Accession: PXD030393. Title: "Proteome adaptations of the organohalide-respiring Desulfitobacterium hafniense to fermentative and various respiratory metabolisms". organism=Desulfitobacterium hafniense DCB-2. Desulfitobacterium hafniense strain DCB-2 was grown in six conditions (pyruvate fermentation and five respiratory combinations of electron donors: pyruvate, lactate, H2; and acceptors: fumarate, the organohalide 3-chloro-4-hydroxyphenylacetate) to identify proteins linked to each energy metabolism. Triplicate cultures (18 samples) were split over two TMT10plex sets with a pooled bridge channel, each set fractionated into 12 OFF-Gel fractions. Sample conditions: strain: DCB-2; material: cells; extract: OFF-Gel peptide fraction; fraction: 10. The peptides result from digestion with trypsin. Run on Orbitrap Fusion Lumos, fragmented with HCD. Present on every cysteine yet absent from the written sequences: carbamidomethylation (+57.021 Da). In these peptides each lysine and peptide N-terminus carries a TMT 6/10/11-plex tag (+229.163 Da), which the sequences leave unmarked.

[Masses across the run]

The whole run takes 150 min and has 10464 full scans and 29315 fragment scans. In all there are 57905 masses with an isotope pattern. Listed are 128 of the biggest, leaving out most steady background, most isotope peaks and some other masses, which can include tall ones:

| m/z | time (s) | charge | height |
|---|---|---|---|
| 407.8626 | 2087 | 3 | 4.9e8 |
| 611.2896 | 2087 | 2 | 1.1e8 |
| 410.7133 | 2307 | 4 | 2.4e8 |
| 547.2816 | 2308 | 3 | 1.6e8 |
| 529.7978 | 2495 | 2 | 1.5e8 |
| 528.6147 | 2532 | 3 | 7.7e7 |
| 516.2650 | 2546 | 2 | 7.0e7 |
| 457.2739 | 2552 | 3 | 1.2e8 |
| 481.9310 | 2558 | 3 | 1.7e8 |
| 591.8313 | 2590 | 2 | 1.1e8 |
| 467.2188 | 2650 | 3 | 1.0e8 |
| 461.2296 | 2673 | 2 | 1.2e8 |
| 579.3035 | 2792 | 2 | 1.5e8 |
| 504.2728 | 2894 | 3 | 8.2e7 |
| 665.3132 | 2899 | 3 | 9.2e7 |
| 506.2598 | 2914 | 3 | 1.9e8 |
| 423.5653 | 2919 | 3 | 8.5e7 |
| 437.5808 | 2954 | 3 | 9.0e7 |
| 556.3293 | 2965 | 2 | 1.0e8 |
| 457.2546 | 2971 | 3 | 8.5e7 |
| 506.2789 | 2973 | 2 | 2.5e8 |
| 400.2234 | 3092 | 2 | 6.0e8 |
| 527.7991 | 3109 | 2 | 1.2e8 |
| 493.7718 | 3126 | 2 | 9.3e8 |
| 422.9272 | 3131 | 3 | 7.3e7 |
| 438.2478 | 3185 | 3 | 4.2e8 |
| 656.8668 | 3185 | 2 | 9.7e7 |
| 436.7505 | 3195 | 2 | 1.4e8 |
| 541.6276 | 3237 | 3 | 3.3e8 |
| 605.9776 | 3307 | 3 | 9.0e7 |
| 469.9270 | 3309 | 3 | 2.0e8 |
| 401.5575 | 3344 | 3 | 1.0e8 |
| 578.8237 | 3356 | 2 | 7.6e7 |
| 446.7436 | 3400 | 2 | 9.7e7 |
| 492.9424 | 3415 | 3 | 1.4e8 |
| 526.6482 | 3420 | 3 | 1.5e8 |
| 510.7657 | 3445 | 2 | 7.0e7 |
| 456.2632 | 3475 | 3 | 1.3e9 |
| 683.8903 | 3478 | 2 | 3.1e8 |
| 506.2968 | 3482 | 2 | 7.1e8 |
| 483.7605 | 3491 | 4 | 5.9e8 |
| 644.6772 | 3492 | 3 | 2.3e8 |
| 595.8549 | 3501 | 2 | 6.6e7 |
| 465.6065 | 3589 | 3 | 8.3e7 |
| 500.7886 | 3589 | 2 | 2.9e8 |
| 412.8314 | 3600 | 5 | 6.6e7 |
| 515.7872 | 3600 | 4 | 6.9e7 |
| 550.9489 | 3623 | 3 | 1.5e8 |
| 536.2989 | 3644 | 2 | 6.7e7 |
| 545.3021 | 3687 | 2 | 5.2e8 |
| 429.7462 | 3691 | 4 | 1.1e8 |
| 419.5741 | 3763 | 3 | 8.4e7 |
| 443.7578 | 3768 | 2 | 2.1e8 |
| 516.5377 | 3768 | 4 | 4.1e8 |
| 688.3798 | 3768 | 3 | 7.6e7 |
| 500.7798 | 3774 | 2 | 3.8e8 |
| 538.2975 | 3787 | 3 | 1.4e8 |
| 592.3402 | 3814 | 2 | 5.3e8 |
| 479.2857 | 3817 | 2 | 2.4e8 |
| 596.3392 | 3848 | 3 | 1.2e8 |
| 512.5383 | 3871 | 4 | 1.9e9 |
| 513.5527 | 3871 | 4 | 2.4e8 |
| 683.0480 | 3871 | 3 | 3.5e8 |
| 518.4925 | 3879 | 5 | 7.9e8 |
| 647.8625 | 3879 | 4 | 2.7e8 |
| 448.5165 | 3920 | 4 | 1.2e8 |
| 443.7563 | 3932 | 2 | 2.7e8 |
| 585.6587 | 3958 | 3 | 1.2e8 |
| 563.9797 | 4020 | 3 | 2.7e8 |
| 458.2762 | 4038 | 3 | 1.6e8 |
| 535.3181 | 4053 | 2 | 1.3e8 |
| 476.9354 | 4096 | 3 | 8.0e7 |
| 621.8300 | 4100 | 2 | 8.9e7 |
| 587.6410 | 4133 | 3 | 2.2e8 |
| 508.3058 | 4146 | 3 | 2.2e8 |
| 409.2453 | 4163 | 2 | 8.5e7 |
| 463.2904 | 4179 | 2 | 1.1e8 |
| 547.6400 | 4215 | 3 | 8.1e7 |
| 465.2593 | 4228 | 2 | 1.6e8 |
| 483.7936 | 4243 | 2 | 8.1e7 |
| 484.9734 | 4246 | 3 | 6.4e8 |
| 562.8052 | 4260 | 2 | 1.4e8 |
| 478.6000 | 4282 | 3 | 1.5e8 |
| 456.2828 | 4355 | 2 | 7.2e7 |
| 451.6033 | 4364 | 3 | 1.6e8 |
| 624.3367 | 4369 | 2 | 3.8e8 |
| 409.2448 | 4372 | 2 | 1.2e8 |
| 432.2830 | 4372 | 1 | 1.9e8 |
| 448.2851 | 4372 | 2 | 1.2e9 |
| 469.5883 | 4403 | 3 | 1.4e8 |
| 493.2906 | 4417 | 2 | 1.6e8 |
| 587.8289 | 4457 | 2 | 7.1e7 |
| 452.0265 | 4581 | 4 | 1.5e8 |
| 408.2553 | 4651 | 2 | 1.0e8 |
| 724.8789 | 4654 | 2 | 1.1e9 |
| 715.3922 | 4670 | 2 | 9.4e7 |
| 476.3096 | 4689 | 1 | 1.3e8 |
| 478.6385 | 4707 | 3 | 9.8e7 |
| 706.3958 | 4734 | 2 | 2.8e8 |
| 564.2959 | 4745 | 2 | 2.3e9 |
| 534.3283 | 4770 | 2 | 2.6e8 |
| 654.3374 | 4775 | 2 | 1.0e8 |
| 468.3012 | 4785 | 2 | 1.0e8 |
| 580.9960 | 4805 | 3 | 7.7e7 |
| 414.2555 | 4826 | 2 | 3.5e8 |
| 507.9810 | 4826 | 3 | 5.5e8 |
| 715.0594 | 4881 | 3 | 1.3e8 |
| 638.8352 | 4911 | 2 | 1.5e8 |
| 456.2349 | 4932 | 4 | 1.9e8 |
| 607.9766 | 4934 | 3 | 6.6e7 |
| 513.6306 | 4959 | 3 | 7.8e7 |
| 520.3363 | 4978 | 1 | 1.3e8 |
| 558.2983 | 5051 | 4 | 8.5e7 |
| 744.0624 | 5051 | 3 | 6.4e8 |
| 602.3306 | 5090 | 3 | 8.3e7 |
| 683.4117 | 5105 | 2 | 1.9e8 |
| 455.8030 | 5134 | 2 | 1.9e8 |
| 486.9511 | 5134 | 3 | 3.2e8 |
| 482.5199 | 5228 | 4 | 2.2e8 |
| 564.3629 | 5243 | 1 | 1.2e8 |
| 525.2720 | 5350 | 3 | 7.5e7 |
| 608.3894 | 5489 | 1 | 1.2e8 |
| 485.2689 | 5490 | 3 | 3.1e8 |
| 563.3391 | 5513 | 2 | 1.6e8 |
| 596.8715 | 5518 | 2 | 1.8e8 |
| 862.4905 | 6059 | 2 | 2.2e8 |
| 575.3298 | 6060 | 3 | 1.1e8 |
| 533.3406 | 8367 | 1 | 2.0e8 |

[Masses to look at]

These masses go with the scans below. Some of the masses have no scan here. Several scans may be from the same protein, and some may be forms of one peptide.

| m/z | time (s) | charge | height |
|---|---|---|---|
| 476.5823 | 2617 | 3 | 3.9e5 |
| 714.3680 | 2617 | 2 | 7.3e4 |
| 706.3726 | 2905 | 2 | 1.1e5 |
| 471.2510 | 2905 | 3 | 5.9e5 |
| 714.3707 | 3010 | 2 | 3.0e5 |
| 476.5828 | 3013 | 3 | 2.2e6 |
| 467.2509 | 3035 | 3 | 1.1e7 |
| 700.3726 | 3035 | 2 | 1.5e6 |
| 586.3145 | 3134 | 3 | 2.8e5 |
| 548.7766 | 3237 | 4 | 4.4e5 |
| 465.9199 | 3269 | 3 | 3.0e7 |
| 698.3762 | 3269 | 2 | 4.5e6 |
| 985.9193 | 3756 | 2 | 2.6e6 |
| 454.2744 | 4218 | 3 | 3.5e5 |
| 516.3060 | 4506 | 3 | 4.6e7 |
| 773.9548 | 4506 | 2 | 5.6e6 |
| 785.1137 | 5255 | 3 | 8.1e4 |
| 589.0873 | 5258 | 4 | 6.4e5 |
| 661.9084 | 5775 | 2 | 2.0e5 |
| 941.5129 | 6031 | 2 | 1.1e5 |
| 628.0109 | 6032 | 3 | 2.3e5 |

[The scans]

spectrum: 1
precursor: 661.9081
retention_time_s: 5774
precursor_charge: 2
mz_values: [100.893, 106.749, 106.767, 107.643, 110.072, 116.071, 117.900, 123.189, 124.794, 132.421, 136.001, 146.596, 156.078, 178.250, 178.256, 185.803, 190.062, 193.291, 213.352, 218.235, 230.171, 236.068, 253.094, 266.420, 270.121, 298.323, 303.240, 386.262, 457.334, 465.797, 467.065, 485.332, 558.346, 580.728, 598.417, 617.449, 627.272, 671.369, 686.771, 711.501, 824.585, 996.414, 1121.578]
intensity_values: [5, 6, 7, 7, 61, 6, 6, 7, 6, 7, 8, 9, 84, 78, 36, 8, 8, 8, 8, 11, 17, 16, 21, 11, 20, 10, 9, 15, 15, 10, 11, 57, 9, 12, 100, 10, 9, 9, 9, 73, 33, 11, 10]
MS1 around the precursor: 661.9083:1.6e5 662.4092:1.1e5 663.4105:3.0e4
Best candidate: VGVIILTGANH - very high
Identified fragments: 598.417 -> b4, 156.078 -> y1, 711.501 -> b5, 110.072 -> Imm-H, 485.332 -> b3, 824.585 -> b6, 253.094 -> y2-17, 270.121 -> y2, 230.171 -> whole tag, 457.334 -> a3, 386.262 -> b2

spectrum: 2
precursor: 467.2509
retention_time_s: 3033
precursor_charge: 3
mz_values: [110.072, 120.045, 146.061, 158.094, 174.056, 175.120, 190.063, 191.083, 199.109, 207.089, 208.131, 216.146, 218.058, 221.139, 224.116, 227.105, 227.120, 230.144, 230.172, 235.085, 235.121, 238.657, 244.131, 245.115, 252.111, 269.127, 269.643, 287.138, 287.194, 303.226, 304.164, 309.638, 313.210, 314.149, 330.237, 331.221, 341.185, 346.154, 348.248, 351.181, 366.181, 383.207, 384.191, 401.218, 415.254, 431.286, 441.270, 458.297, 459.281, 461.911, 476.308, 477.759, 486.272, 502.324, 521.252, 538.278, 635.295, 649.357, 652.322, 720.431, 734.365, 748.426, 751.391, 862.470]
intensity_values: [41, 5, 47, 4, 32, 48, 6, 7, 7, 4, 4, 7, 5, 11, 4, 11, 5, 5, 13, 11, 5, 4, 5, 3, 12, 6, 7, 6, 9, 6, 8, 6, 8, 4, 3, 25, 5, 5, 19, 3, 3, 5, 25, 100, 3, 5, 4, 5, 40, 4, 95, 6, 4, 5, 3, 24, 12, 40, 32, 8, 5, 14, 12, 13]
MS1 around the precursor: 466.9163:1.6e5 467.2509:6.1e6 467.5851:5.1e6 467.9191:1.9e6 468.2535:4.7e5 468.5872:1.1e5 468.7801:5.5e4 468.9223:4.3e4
Best candidate: TQW[Trp->Kynurenin]VNHPER - high
Identified fragments: 401.218 -> y3, 175.120 -> y1, 110.072 -> Imm-H, 649.357 -> b3, 459.281 -> b2, 652.322 -> y5, 384.191 -> y3-17, 331.221 -> b1, 538.278 -> y4, 748.426 -> b4, 230.172 -> whole tag, 862.470 -> b5, 252.111 -> int. NH, 751.391 -> y6, 635.295 -> y5-17, 227.105 -> int. PE, 720.431 -> a4, 304.164 -> y2, 199.109 -> int. PE-28, 269.643 -> y4^2, 287.138 -> y2-17, 303.226 -> a1, 235.121 -> int. HP, 431.286 -> a2, 383.207 -> y3-18, 734.365 -> y6-17, 158.094 -> y1-17, 441.270 -> b2-18, 224.116 -> int. NH-28, 521.252 -> y4-17, 351.181 -> int. VNH

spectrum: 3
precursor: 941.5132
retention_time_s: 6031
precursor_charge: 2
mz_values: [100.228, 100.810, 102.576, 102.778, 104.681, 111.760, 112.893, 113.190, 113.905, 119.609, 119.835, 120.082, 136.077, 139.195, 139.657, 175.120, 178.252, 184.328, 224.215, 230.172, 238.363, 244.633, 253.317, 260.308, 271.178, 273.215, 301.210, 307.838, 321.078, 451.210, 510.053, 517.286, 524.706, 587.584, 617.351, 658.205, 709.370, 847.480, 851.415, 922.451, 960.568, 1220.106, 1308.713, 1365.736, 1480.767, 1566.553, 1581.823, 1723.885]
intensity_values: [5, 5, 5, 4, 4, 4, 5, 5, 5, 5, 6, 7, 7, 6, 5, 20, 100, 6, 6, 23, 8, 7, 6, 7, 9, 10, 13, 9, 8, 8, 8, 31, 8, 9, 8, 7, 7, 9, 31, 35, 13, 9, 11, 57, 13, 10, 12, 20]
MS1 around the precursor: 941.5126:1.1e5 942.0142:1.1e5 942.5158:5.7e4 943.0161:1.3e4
Best candidate: ATDGYNAIQVGFGALR - very high
Identified fragments: 1365.736 -> y13, 922.451 -> b7, 851.415 -> b6, 517.286 -> b3, 230.172 -> whole tag, 175.120 -> y1, 301.210 -> b1, 960.568 -> y9, 1480.767 -> y14, 1581.823 -> y15, 1308.713 -> y12, 273.215 -> a1, 271.178 -> y2-17, 847.480 -> y8, 136.077 -> Imm-Y, 120.082 -> Imm-F

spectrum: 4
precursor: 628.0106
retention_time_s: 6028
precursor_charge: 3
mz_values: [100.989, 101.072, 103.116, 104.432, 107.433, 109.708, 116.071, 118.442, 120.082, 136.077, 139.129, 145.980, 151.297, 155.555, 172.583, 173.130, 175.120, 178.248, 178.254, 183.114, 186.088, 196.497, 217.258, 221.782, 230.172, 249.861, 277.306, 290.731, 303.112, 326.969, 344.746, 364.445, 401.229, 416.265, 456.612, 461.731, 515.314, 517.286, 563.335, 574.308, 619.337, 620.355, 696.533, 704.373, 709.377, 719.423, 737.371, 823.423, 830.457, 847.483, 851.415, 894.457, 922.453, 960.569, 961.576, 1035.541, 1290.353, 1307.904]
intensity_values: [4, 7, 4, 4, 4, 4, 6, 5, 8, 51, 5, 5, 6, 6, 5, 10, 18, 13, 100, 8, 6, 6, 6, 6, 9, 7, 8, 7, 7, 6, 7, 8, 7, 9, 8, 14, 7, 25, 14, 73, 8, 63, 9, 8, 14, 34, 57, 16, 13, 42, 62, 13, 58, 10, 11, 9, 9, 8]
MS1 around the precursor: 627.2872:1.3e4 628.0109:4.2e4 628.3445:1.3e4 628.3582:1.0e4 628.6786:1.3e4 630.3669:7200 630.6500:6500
The same neutral mass as scan 3, in a different charge state and at about the same time. Recurring here: that scan's b3, b6, b7, y1, y8 and y9.
Best candidate: ATDGYNAIQVGFGALR - very high
Identified fragments: 574.308 -> b4, 620.355 -> y6, 851.415 -> b6, 922.453 -> b7, 737.371 -> b5, 136.077 -> Imm-Y, 847.483 -> y8, 719.423 -> y7, 517.286 -> b3, 175.120 -> y1, 823.423 -> a6, 563.335 -> y5, 709.377 -> a5, 894.457 -> a7, 830.457 -> y8-17, 961.576 -> y9 isotope, 960.569 -> y9, 230.172 -> whole tag, 1035.541 -> b8, 416.265 -> y4, 120.082 -> Imm-F, 101.072 -> Imm-Q, 186.088 -> int. NA

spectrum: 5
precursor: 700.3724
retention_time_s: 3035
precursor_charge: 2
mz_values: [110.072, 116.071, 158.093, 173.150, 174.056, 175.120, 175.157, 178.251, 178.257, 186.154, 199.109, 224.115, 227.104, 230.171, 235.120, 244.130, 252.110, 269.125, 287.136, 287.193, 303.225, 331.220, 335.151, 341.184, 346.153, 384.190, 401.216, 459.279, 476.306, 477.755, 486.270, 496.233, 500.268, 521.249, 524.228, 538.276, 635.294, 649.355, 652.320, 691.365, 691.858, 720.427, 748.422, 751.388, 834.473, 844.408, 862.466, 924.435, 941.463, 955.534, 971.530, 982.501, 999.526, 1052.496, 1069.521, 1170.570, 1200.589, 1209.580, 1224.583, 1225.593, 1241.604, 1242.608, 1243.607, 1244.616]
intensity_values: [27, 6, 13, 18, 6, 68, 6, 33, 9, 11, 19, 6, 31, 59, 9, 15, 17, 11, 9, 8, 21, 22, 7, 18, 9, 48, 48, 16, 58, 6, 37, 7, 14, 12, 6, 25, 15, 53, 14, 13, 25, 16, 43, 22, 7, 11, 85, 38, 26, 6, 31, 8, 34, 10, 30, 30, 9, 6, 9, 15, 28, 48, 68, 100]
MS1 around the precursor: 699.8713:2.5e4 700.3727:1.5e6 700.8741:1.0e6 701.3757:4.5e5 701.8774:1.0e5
The same neutral mass as scan 2, at another charge and at about the same time. Recurring here: scan 2's b3, b4, b5, y1, y3, y4, y5 and y6.
Best candidate: TQW[Trp->Kynurenin]VNHPER - high
Identified fragments: 862.466 -> b5, 175.120 -> y1, 230.171 -> whole tag, 649.355 -> b3, 401.216 -> y3, 384.190 -> y3-17, 748.422 -> b4, 924.435 -> y7-17, 999.526 -> b6, 227.104 -> int. PE, 971.530 -> a6, 1069.521 -> y8, 110.072 -> Imm-H, 941.463 -> y7, 691.858 -> precursor-17^2, 538.276 -> y4, 331.220 -> b1, 751.388 -> y6, 303.225 -> a1, 199.109 -> int. PE-28, 252.110 -> int. NH, 720.427 -> a4, 459.279 -> b2, 635.294 -> y5-17, 500.268 -> b6^2, 652.320 -> y5, 691.365 -> precursor-18^2, 158.093 -> y1-17, 521.249 -> y4-17, 1052.496 -> y8-17, 287.136 -> y2-17, 235.120 -> int. HP, 982.501 -> b6-17, 834.473 -> a5, 224.115 -> int. NH-28

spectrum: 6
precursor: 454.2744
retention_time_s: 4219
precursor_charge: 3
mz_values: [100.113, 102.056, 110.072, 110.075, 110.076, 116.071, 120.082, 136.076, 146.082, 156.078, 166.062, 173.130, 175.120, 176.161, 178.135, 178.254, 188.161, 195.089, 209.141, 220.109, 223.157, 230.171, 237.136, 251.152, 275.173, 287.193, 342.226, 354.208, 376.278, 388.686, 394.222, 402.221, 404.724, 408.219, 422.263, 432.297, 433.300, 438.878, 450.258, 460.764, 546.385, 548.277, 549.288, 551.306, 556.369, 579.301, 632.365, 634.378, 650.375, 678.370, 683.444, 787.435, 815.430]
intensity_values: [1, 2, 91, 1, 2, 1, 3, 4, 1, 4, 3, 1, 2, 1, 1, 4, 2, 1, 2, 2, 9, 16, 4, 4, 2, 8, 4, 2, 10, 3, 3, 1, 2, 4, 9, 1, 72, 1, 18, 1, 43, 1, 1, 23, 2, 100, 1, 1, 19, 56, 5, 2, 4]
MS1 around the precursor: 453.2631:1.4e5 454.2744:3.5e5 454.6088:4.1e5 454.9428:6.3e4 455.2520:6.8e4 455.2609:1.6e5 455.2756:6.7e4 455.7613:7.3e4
Best candidate: GYEVHIGK - very high
Identified fragments: 579.301 -> b3, 110.072 -> Imm-H, 433.300 -> y2, 678.370 -> b4, 546.385 -> y3, 551.306 -> a3, 650.375 -> a4, 450.258 -> b2, 230.171 -> whole tag, 376.278 -> y1, 223.157 -> int. HI-28, 422.263 -> a2, 287.193 -> b1, 683.444 -> y4, 342.226 -> y4^2, 408.219 -> b5^2, 815.430 -> b5, 251.152 -> int. HI, 136.076 -> Imm-Y, 237.136 -> int. VH, 787.435 -> a5, 209.141 -> int. VH-28, 102.056 -> Imm-E

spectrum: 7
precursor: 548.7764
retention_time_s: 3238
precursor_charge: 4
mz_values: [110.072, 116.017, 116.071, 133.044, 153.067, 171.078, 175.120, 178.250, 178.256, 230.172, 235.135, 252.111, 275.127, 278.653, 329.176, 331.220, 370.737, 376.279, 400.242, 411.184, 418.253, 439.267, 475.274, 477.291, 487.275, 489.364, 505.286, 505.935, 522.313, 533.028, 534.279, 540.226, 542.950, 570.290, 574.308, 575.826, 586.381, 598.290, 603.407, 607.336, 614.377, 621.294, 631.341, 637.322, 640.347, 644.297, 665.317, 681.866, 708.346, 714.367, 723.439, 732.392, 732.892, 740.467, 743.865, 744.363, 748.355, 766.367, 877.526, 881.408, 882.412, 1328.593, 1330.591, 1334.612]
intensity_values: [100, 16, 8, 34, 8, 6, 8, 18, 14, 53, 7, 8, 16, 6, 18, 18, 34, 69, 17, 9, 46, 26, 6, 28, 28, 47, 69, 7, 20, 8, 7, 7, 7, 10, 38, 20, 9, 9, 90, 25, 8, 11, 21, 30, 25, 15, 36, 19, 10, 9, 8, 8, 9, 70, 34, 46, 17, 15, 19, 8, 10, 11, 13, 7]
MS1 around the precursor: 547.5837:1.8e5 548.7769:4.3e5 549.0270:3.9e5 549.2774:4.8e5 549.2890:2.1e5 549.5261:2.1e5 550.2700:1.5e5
Best candidate: TSSCTM[Oxidation]ECLHHNLK - very high
Identified fragments: 110.072 -> Imm-H, 603.407 -> y3, 740.467 -> y4, 376.279 -> y1, 505.286 -> b3, 230.172 -> whole tag, 489.364 -> y2, 418.253 -> b2, 665.317 -> b4, 133.044 -> Imm-C(cam), 370.737 -> y4^2, 637.322 -> a4, 487.275 -> b3-18, 477.291 -> a3, 439.267 -> y5^2, 640.347 -> y8^2, 631.341 -> y8-18^2, 575.826 -> y7^2, 877.526 -> y5, 331.220 -> b1, 748.355 -> b5-18, 400.242 -> b2-18, 275.127 -> int. HH, 766.367 -> b5, 621.294 -> y13^3, 586.381 -> y3-17, 411.184 -> int. CLH, 723.439 -> y4-17, 252.111 -> int. HN, 540.226 -> int. ECLH

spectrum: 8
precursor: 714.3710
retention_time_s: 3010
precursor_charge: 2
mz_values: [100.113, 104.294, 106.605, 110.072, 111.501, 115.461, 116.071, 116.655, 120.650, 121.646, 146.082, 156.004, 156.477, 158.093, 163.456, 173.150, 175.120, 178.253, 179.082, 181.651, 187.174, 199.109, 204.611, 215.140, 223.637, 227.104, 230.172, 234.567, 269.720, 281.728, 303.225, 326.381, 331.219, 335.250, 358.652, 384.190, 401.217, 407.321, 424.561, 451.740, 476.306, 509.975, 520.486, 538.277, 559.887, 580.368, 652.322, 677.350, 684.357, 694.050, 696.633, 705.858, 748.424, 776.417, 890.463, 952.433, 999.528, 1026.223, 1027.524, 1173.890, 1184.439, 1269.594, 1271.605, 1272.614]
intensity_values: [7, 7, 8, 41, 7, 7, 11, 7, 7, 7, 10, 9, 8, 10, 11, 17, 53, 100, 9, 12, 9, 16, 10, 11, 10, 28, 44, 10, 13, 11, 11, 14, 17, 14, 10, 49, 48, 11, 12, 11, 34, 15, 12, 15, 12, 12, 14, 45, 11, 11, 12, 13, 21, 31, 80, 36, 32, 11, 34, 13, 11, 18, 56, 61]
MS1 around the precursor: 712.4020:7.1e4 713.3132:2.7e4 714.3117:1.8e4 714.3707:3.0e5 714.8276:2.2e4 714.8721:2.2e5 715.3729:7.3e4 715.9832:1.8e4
Compared with scan 2, the neutral mass is about 28.00 Da heavier. The peaks in common include scan 2's b1, y1, y3, y4 and y5. Shifted by that mass: that scan's b3 to 677.350, b4 to 776.417, b5 to 890.463.
Best candidate: TQW[Dioxidation]VNHPER - high
Identified fragments: 890.463 -> b5, 175.120 -> y1, 384.190 -> y3-17, 401.217 -> y3, 677.350 -> b3, 230.172 -> whole tag, 110.072 -> Imm-H, 952.433 -> y7-17, 1027.524 -> b6, 999.528 -> a6, 776.417 -> b4, 748.424 -> a4, 331.219 -> b1, 538.277 -> y4, 652.322 -> y5, 705.858 -> precursor-17^2, 303.225 -> a1, 158.093 -> y1-17

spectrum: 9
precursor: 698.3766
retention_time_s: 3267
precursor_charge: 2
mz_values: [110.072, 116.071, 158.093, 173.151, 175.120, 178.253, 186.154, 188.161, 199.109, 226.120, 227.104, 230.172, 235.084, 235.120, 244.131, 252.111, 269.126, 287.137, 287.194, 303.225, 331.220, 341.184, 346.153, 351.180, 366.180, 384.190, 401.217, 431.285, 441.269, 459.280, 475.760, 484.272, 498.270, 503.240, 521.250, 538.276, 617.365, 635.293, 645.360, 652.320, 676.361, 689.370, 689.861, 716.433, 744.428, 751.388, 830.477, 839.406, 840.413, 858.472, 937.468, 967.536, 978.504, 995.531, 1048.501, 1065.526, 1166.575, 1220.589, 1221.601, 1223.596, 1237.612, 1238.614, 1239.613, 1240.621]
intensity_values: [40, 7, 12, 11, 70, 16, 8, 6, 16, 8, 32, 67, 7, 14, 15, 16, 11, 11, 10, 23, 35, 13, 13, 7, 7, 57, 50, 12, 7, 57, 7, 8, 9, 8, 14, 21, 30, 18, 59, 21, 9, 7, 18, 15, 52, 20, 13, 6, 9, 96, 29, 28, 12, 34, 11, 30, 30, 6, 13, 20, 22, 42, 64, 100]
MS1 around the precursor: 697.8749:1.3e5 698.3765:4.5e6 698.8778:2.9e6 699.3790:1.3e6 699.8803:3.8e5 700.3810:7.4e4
Compared with scan 5, this peptide measures about 3.99 Da lighter. Recurring here: that scan's b1, b2, y1, y3, y4, y5 and y6. Shifted by that mass, divided by the ion's charge: that scan's b3 to 645.360, b4 to 744.428, b5 to 858.472, b6 to 995.531, b6^2 to 498.270.
Best candidate: TQWVNHPER - very high
Identified fragments: 858.472 -> b5, 175.120 -> y1, 230.172 -> whole tag, 645.360 -> b3, 384.190 -> y3-17, 459.280 -> b2, 744.428 -> b4, 401.217 -> y3, 110.072 -> Imm-H, 331.220 -> b1, 995.531 -> b6, 227.104 -> int. PE, 1065.526 -> y8, 617.365 -> a3, 937.468 -> y7, 967.536 -> a6, 303.225 -> a1, 652.320 -> y5, 538.276 -> y4, 751.388 -> y6, 689.861 -> precursor-17^2, 635.293 -> y5-17, 252.111 -> int. NH, 199.109 -> int. PE-28, 716.433 -> a4, 235.120 -> int. HP, 521.250 -> y4-17, 830.477 -> a5, 978.504 -> b6-17, 431.285 -> a2, 158.093 -> y1-17, 287.137 -> y2-17, 1048.501 -> y8-17, 498.270 -> b6^2, 351.180 -> int. VNH, 689.370 -> precursor-18^2, 441.269 -> b2-18

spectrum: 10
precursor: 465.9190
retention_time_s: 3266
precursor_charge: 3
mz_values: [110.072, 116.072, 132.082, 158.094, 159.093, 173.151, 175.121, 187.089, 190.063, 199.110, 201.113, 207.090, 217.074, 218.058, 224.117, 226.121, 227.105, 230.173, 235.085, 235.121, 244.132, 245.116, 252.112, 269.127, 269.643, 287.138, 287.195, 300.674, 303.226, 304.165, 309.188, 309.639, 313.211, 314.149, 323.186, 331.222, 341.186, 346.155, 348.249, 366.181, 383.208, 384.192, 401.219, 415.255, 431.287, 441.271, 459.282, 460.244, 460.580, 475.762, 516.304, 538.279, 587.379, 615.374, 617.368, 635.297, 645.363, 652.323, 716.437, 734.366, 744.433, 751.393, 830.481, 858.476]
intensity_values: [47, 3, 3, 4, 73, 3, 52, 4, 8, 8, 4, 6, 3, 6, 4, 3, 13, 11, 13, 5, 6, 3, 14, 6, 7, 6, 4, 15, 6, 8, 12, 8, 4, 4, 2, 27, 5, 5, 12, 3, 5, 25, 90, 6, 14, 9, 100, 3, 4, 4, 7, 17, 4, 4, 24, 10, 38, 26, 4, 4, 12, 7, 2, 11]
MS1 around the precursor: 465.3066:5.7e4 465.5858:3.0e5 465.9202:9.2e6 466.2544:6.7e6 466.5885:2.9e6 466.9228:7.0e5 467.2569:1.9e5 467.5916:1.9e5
Same neutral mass as scan 9, at another charge and at about the same time. The peaks in common include scan 9's b3, b4, b5, y1, y3, y4, y5 and y6.
Best candidate: TQWVNHPER - very high
Identified fragments: 459.282 -> b2, 401.219 -> y3, 159.093 -> Imm-W, 175.121 -> y1, 110.072 -> Imm-H, 645.363 -> b3, 331.222 -> b1, 652.323 -> y5, 384.192 -> y3-17, 617.368 -> a3, 538.279 -> y4, 252.112 -> int. NH, 431.287 -> a2, 227.105 -> int. PE, 744.433 -> b4, 858.476 -> b5, 230.173 -> whole tag, 635.297 -> y5-17, 441.271 -> b2-18, 304.165 -> y2, 199.110 -> int. PE-28, 269.643 -> y4^2, 751.393 -> y6, 287.138 -> y2-17, 303.226 -> a1, 235.121 -> int. HP, 383.208 -> y3-18, 224.117 -> int. NH-28, 158.094 -> y1-17, 460.580 -> precursor-17^3 isotope, 201.113 -> y3^2, 716.437 -> a4, 734.366 -> y6-17, 460.244 -> precursor-17^3, 830.481 -> a5

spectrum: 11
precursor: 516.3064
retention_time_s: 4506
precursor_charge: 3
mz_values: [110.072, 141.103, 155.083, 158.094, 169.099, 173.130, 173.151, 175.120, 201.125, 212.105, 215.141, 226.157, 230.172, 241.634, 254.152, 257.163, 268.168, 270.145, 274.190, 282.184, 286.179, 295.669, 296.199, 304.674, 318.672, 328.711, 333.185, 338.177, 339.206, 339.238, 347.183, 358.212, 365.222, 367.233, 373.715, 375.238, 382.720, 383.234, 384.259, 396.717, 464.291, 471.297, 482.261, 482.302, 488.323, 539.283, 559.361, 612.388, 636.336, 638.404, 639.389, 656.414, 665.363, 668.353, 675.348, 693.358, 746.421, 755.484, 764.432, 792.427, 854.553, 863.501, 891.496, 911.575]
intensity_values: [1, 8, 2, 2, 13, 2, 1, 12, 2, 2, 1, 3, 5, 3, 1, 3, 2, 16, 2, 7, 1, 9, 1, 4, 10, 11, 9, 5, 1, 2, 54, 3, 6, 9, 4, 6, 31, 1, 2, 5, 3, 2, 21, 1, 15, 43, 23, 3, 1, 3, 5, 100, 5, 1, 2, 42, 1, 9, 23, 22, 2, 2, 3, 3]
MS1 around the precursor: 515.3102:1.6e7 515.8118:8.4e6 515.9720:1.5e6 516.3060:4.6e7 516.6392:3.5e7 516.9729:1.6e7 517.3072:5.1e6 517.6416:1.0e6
Best candidate: HDGPGVVPALTVR - very high
Identified fragments: 656.414 -> y6, 347.183 -> b5^2, 539.283 -> b3, 693.358 -> b5, 559.361 -> y5, 764.432 -> a6, 792.427 -> b6, 482.261 -> b2, 270.145 -> b3^2, 488.323 -> y4, 169.099 -> int. PA, 175.120 -> y1, 328.711 -> y6^2, 318.672 -> b4^2, 755.484 -> y7, 367.233 -> b1, 141.103 -> int. PA-28, 282.184 -> int. PAL, 375.238 -> y3, 665.363 -> a5, 396.717 -> b6^2, 230.172 -> whole tag, 338.177 -> b5-18^2, 639.389 -> y6-17, 358.212 -> y3-17, 891.496 -> b7, 257.163 -> y2-17, 911.575 -> y9, 241.634 -> b2^2, 638.404 -> y6-18, 155.083 -> int. GP, 201.125 -> int. TV, 675.348 -> b5-18, 173.130 -> int. TV-28, 274.190 -> y2, 339.238 -> a1, 158.094 -> y1-17, 863.501 -> a7, 471.297 -> y4-17, 212.105 -> int. GPG, 268.168 -> int. VPA, 854.553 -> y8, 482.302 -> int. PALTV, 254.152 -> int. PGV, 383.234 -> int. PALT, 286.179 -> int. ALT, 296.199 -> int. VVP, 215.141 -> int. LT, 110.072 -> Imm-H, 636.336 -> b4

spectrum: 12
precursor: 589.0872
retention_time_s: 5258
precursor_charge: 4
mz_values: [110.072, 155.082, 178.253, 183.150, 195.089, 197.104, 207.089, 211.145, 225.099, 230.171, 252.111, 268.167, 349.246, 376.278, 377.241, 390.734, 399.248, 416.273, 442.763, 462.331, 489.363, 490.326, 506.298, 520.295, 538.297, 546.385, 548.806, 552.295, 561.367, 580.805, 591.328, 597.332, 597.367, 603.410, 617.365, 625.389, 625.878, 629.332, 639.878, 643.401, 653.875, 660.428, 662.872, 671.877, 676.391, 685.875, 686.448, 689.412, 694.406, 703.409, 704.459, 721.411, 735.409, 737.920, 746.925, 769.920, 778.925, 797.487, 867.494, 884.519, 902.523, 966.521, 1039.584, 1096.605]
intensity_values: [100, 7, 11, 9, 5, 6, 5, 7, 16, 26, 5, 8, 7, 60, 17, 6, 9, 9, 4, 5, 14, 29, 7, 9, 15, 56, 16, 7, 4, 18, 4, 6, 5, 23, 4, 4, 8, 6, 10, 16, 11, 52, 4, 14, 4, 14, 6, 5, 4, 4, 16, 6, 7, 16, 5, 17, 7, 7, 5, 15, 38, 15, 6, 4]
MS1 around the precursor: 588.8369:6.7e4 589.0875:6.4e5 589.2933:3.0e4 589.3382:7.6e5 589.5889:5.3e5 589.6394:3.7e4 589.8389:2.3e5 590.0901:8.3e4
Best candidate: FLLTM[Oxidation]DHGPLVSHNGIK - very high
Identified fragments: 110.072 -> Imm-H, 376.278 -> y1, 546.385 -> y3, 660.428 -> y4, 902.523 -> b6-64, 490.326 -> b2, 230.171 -> whole tag, 603.410 -> b3, 580.805 -> b8^2, 769.920 -> b12-18^2, 377.241 -> b1, 225.099 -> int. SH, 643.401 -> y4-17, 704.459 -> b4, 966.521 -> b6, 884.519 -> y6, 489.363 -> y2, 685.875 -> b10^2, 399.248 -> y5^2, 183.150 -> int. PL-28, 268.167 -> int. GPL, 625.878 -> y10^2, 349.246 -> a1, 155.082 -> int. GP, 797.487 -> y5, 552.295 -> b7^2, 211.145 -> int. PL, 735.409 -> b11^2, 778.925 -> b12^2, 686.448 -> b4-18, 629.332 -> b9^2, 390.734 -> y5-17^2, 1039.584 -> b7-64, 197.104 -> int. SH-28, 462.331 -> a2, 597.367 -> y9^2, 252.111 -> int. HN, 867.494 -> y6-17, 207.089 -> int. SH-18, 195.089 -> int. HG, 442.763 -> y6^2, 617.365 -> y10-17^2, 1096.605 -> b8-64, 694.406 -> y11^2

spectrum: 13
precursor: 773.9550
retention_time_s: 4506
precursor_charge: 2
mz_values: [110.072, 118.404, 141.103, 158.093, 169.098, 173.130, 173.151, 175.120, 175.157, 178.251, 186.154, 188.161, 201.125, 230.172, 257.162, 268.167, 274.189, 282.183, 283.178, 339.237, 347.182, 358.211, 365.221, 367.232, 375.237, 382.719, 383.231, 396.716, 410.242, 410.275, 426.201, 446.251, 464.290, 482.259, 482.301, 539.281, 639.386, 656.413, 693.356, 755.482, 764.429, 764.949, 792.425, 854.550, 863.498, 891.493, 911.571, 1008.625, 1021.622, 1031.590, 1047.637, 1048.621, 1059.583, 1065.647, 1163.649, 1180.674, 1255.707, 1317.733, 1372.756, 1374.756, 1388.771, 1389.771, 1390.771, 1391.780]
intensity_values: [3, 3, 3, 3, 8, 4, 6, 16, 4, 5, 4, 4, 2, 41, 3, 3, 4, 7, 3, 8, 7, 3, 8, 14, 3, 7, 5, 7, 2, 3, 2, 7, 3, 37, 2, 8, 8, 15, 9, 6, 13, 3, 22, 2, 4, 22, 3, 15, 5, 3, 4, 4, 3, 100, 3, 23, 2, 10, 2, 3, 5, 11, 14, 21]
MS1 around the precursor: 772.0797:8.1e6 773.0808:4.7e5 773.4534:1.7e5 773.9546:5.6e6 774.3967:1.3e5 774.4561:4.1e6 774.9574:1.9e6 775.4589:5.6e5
Same neutral mass as scan 11, at another charge and at about the same time. Recurring here: that scan's b7, y1, y2, y3, y6, y7, y8 and y9.
Best candidate: HDGPGVVPALTVR - very high
Identified fragments: 1065.647 -> y11, 230.172 -> whole tag, 482.259 -> b2, 1180.674 -> y12, 891.493 -> b7, 792.425 -> b6, 175.120 -> y1, 1008.625 -> y10, 656.413 -> y6, 367.232 -> b1, 764.429 -> a6, 693.356 -> b5, 339.237 -> a1, 639.386 -> y6-17, 169.098 -> int. PA, 539.281 -> b3, 396.716 -> b6^2, 282.183 -> int. PAL, 446.251 -> b7^2, 755.482 -> y7, 383.231 -> int. PALT, 863.498 -> a7, 1047.637 -> y11-18, 1048.621 -> y11-17, 274.189 -> y2, 173.130 -> int. TV-28, 1059.583 -> b9, 158.093 -> y1-17, 257.162 -> y2-17, 141.103 -> int. PA-28, 375.237 -> y3, 764.949 -> precursor-18^2, 110.072 -> Imm-H, 911.571 -> y9, 358.211 -> y3-17, 1163.649 -> y12-17, 268.167 -> int. VPA, 1031.590 -> a9, 201.125 -> int. TV, 482.301 -> int. PALTV, 854.550 -> y8, 1255.707 -> b11-18

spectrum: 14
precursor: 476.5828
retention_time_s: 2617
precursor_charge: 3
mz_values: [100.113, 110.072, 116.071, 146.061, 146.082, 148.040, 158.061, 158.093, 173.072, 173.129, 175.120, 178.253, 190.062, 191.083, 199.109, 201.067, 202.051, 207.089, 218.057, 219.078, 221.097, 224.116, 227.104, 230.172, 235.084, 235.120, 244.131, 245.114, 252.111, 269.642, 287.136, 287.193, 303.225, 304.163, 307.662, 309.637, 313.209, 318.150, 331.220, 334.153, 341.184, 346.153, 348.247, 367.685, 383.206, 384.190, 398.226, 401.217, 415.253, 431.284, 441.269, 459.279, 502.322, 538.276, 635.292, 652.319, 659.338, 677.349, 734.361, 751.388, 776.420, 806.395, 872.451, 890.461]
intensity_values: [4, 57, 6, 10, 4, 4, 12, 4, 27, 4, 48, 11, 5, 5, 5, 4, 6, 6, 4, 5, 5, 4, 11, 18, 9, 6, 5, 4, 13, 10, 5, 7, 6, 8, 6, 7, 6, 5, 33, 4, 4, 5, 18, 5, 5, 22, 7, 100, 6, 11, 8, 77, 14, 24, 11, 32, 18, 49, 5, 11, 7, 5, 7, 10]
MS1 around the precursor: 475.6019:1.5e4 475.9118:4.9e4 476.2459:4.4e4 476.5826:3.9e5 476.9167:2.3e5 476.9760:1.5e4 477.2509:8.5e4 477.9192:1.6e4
The same neutral mass as scan 8, at another charge, but 7 min earlier. Shared peaks include scan 8's b1, b3, b4, b5, y1, y3, y4 and y5.
Best candidate: TQW[Dioxidation]VNHPER - high
Identified fragments: 401.217 -> y3, 459.279 -> b2, 110.072 -> Imm-H, 677.349 -> b3, 175.120 -> y1, 331.220 -> b1, 652.319 -> y5, 538.276 -> y4, 384.190 -> y3-17, 659.338 -> b3-18, 230.172 -> whole tag, 252.111 -> int. NH, 227.104 -> int. PE, 431.284 -> a2, 751.388 -> y6, 635.292 -> y5-17, 890.461 -> b5, 269.642 -> y4^2, 304.163 -> y2, 441.269 -> b2-18, 776.420 -> b4, 872.451 -> b5-18, 303.225 -> a1, 235.120 -> int. HP, 318.150 -> y5-17^2, 287.136 -> y2-17, 199.109 -> int. PE-28, 383.206 -> y3-18, 734.361 -> y6-17, 367.685 -> y6-17^2, 158.093 -> y1-17, 224.116 -> int. NH-28

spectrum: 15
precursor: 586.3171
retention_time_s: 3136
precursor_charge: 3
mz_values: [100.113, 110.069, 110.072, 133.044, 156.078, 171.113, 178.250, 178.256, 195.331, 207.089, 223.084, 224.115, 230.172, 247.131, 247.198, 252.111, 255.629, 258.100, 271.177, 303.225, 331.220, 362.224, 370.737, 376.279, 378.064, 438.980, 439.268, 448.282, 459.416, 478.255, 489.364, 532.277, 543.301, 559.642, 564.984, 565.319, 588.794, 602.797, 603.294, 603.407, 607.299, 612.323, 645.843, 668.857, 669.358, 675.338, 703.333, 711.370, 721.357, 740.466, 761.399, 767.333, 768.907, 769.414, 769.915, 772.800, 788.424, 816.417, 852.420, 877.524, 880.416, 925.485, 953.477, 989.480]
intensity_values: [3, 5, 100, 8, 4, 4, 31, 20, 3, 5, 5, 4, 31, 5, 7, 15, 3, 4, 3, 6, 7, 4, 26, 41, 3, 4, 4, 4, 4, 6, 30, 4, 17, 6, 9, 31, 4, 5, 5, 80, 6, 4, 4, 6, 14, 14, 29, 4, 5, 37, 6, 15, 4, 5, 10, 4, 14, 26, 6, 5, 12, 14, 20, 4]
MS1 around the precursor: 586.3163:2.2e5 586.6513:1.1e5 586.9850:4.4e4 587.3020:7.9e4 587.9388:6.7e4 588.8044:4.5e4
Compared with scan 7, the neutral mass is about 435.15 Da lighter. Recurring here: that scan's b1, y1, y2, y3, y4, y4^2, y5 and y5^2.
Best candidate: TM[Oxidation]ECLHHNLK - very high
Identified fragments: 110.072 -> Imm-H, 603.407 -> y3, 376.279 -> y1, 740.466 -> y4, 230.172 -> whole tag, 489.364 -> y2, 703.333 -> b4-64, 370.737 -> y4^2, 816.417 -> b5-64, 953.477 -> b6-64, 543.301 -> b3-64, 252.111 -> int. HN, 767.333 -> b4, 880.416 -> b5, 564.984 -> precursor-64^3, 133.044 -> Imm-C(cam), 331.220 -> b1, 607.299 -> b3, 303.225 -> a1, 852.420 -> a5, 478.255 -> b2, 877.524 -> y5, 439.268 -> y5^2, 362.224 -> y4-17^2, 224.115 -> int. HN-28

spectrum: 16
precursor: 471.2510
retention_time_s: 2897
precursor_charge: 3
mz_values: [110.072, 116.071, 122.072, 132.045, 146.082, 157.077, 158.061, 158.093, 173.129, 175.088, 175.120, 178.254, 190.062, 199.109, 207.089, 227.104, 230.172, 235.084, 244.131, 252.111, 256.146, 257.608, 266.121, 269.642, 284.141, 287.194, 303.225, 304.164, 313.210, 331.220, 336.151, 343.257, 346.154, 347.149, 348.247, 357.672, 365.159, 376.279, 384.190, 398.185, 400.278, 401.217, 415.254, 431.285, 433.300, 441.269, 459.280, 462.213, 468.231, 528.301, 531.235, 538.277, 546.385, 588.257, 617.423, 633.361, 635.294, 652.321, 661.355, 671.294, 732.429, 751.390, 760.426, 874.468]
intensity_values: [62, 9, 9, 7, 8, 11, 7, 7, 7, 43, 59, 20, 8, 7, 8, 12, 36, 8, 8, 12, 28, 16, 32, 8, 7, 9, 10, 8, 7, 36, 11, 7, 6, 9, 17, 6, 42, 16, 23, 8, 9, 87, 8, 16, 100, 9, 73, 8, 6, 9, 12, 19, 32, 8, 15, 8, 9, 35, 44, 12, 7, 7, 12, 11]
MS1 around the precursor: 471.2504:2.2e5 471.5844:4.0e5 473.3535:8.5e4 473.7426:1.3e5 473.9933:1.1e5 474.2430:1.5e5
Against scan 9, this peptide measures about 15.99 Da heavier. The peaks in common include that scan's b1, b2, y1, y3, y4, y5 and y6. Moved by the same mass: that scan's b3 to 661.355, b4 to 760.426, b5 to 874.468.
Best candidate: TQW[Oxidation]VNHPER - high
Identified fragments: 401.217 -> y3, 459.280 -> b2, 110.072 -> Imm-H, 175.120 -> y1, 661.355 -> b3, 331.220 -> b1, 230.172 -> whole tag, 652.321 -> y5, 384.190 -> y3-17, 538.277 -> y4, 431.285 -> a2, 252.111 -> int. NH, 760.426 -> b4, 227.104 -> int. PE, 874.468 -> b5, 303.225 -> a1, 441.269 -> b2-18, 635.294 -> y5-17, 633.361 -> a3, 304.164 -> y2, 269.642 -> y4^2, 158.093 -> y1-17, 732.429 -> a4, 751.390 -> y6, 199.109 -> int. PE-28, 468.231 -> y7-18^2

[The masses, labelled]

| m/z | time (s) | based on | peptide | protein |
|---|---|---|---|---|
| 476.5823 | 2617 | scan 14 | TQW[Dioxidation]VNHPER | Molybdopterin oxidoreductase (B8FQ28) |
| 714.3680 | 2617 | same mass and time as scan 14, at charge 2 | TQW[Dioxidation]VNHPER | Molybdopterin oxidoreductase (B8FQ28) |
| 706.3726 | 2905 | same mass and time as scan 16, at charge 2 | TQW[Oxidation]VNHPER | Molybdopterin oxidoreductase (B8FQ28) |
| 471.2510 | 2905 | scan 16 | TQW[Oxidation]VNHPER | Molybdopterin oxidoreductase (B8FQ28) |
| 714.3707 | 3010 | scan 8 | TQW[Dioxidation]VNHPER | Molybdopterin oxidoreductase (B8FQ28) |
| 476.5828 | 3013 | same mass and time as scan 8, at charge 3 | TQW[Dioxidation]VNHPER | Molybdopterin oxidoreductase (B8FQ28) |
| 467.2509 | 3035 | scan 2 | TQW[Trp->Kynurenin]VNHPER | Molybdopterin oxidoreductase (B8FQ28) |
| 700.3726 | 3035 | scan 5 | TQW[Trp->Kynurenin]VNHPER | Molybdopterin oxidoreductase (B8FQ28) |
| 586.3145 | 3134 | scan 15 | TM[Oxidation]ECLHHNLK | Molybdopterin oxidoreductase (B8FQ28) |
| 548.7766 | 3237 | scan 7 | TSSCTM[Oxidation]ECLHHNLK | Molybdopterin oxidoreductase (B8FQ28) |
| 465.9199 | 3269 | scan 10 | TQWVNHPER | Molybdopterin oxidoreductase (B8FQ28) |
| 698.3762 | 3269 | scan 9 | TQWVNHPER | Molybdopterin oxidoreductase (B8FQ28) |
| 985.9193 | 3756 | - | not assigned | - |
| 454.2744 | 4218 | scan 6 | GYEVHIGK | ATPase (B8FVQ3) |
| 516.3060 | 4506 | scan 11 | HDGPGVVPALTVR | Molybdopterin oxidoreductase (B8FQ28) |
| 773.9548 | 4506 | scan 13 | HDGPGVVPALTVR | Molybdopterin oxidoreductase (B8FQ28) |
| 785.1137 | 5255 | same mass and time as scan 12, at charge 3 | FLLTM[Oxidation]DHGPLVSHNGIK | ATPase (B8FVQ3) |
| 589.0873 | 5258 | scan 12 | FLLTM[Oxidation]DHGPLVSHNGIK | ATPase (B8FVQ3) |
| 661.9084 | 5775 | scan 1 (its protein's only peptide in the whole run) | VGVIILTGANH | menB (rests on one peptide) |
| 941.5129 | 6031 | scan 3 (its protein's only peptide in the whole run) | ATDGYNAIQVGFGALR | rplC (rests on one peptide) |
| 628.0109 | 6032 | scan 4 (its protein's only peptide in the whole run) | ATDGYNAIQVGFGALR | rplC (rests on one peptide) |

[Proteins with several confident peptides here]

- Scans 2, 5, 7, 8, 9, 10, 11, 13, 14, 15 and 16: 4 peptides of Molybdopterin oxidoreductase (Dhaf_3471, B8FQ28). These scans cover residues 54-67, 96-104 and 328-340 of its 778 residues.
- Scans 6 and 12: 2 peptides of ATPase (Dhaf_4450, B8FVQ3). These scans cover residues 315-322 and 372-388 of its 398 residues.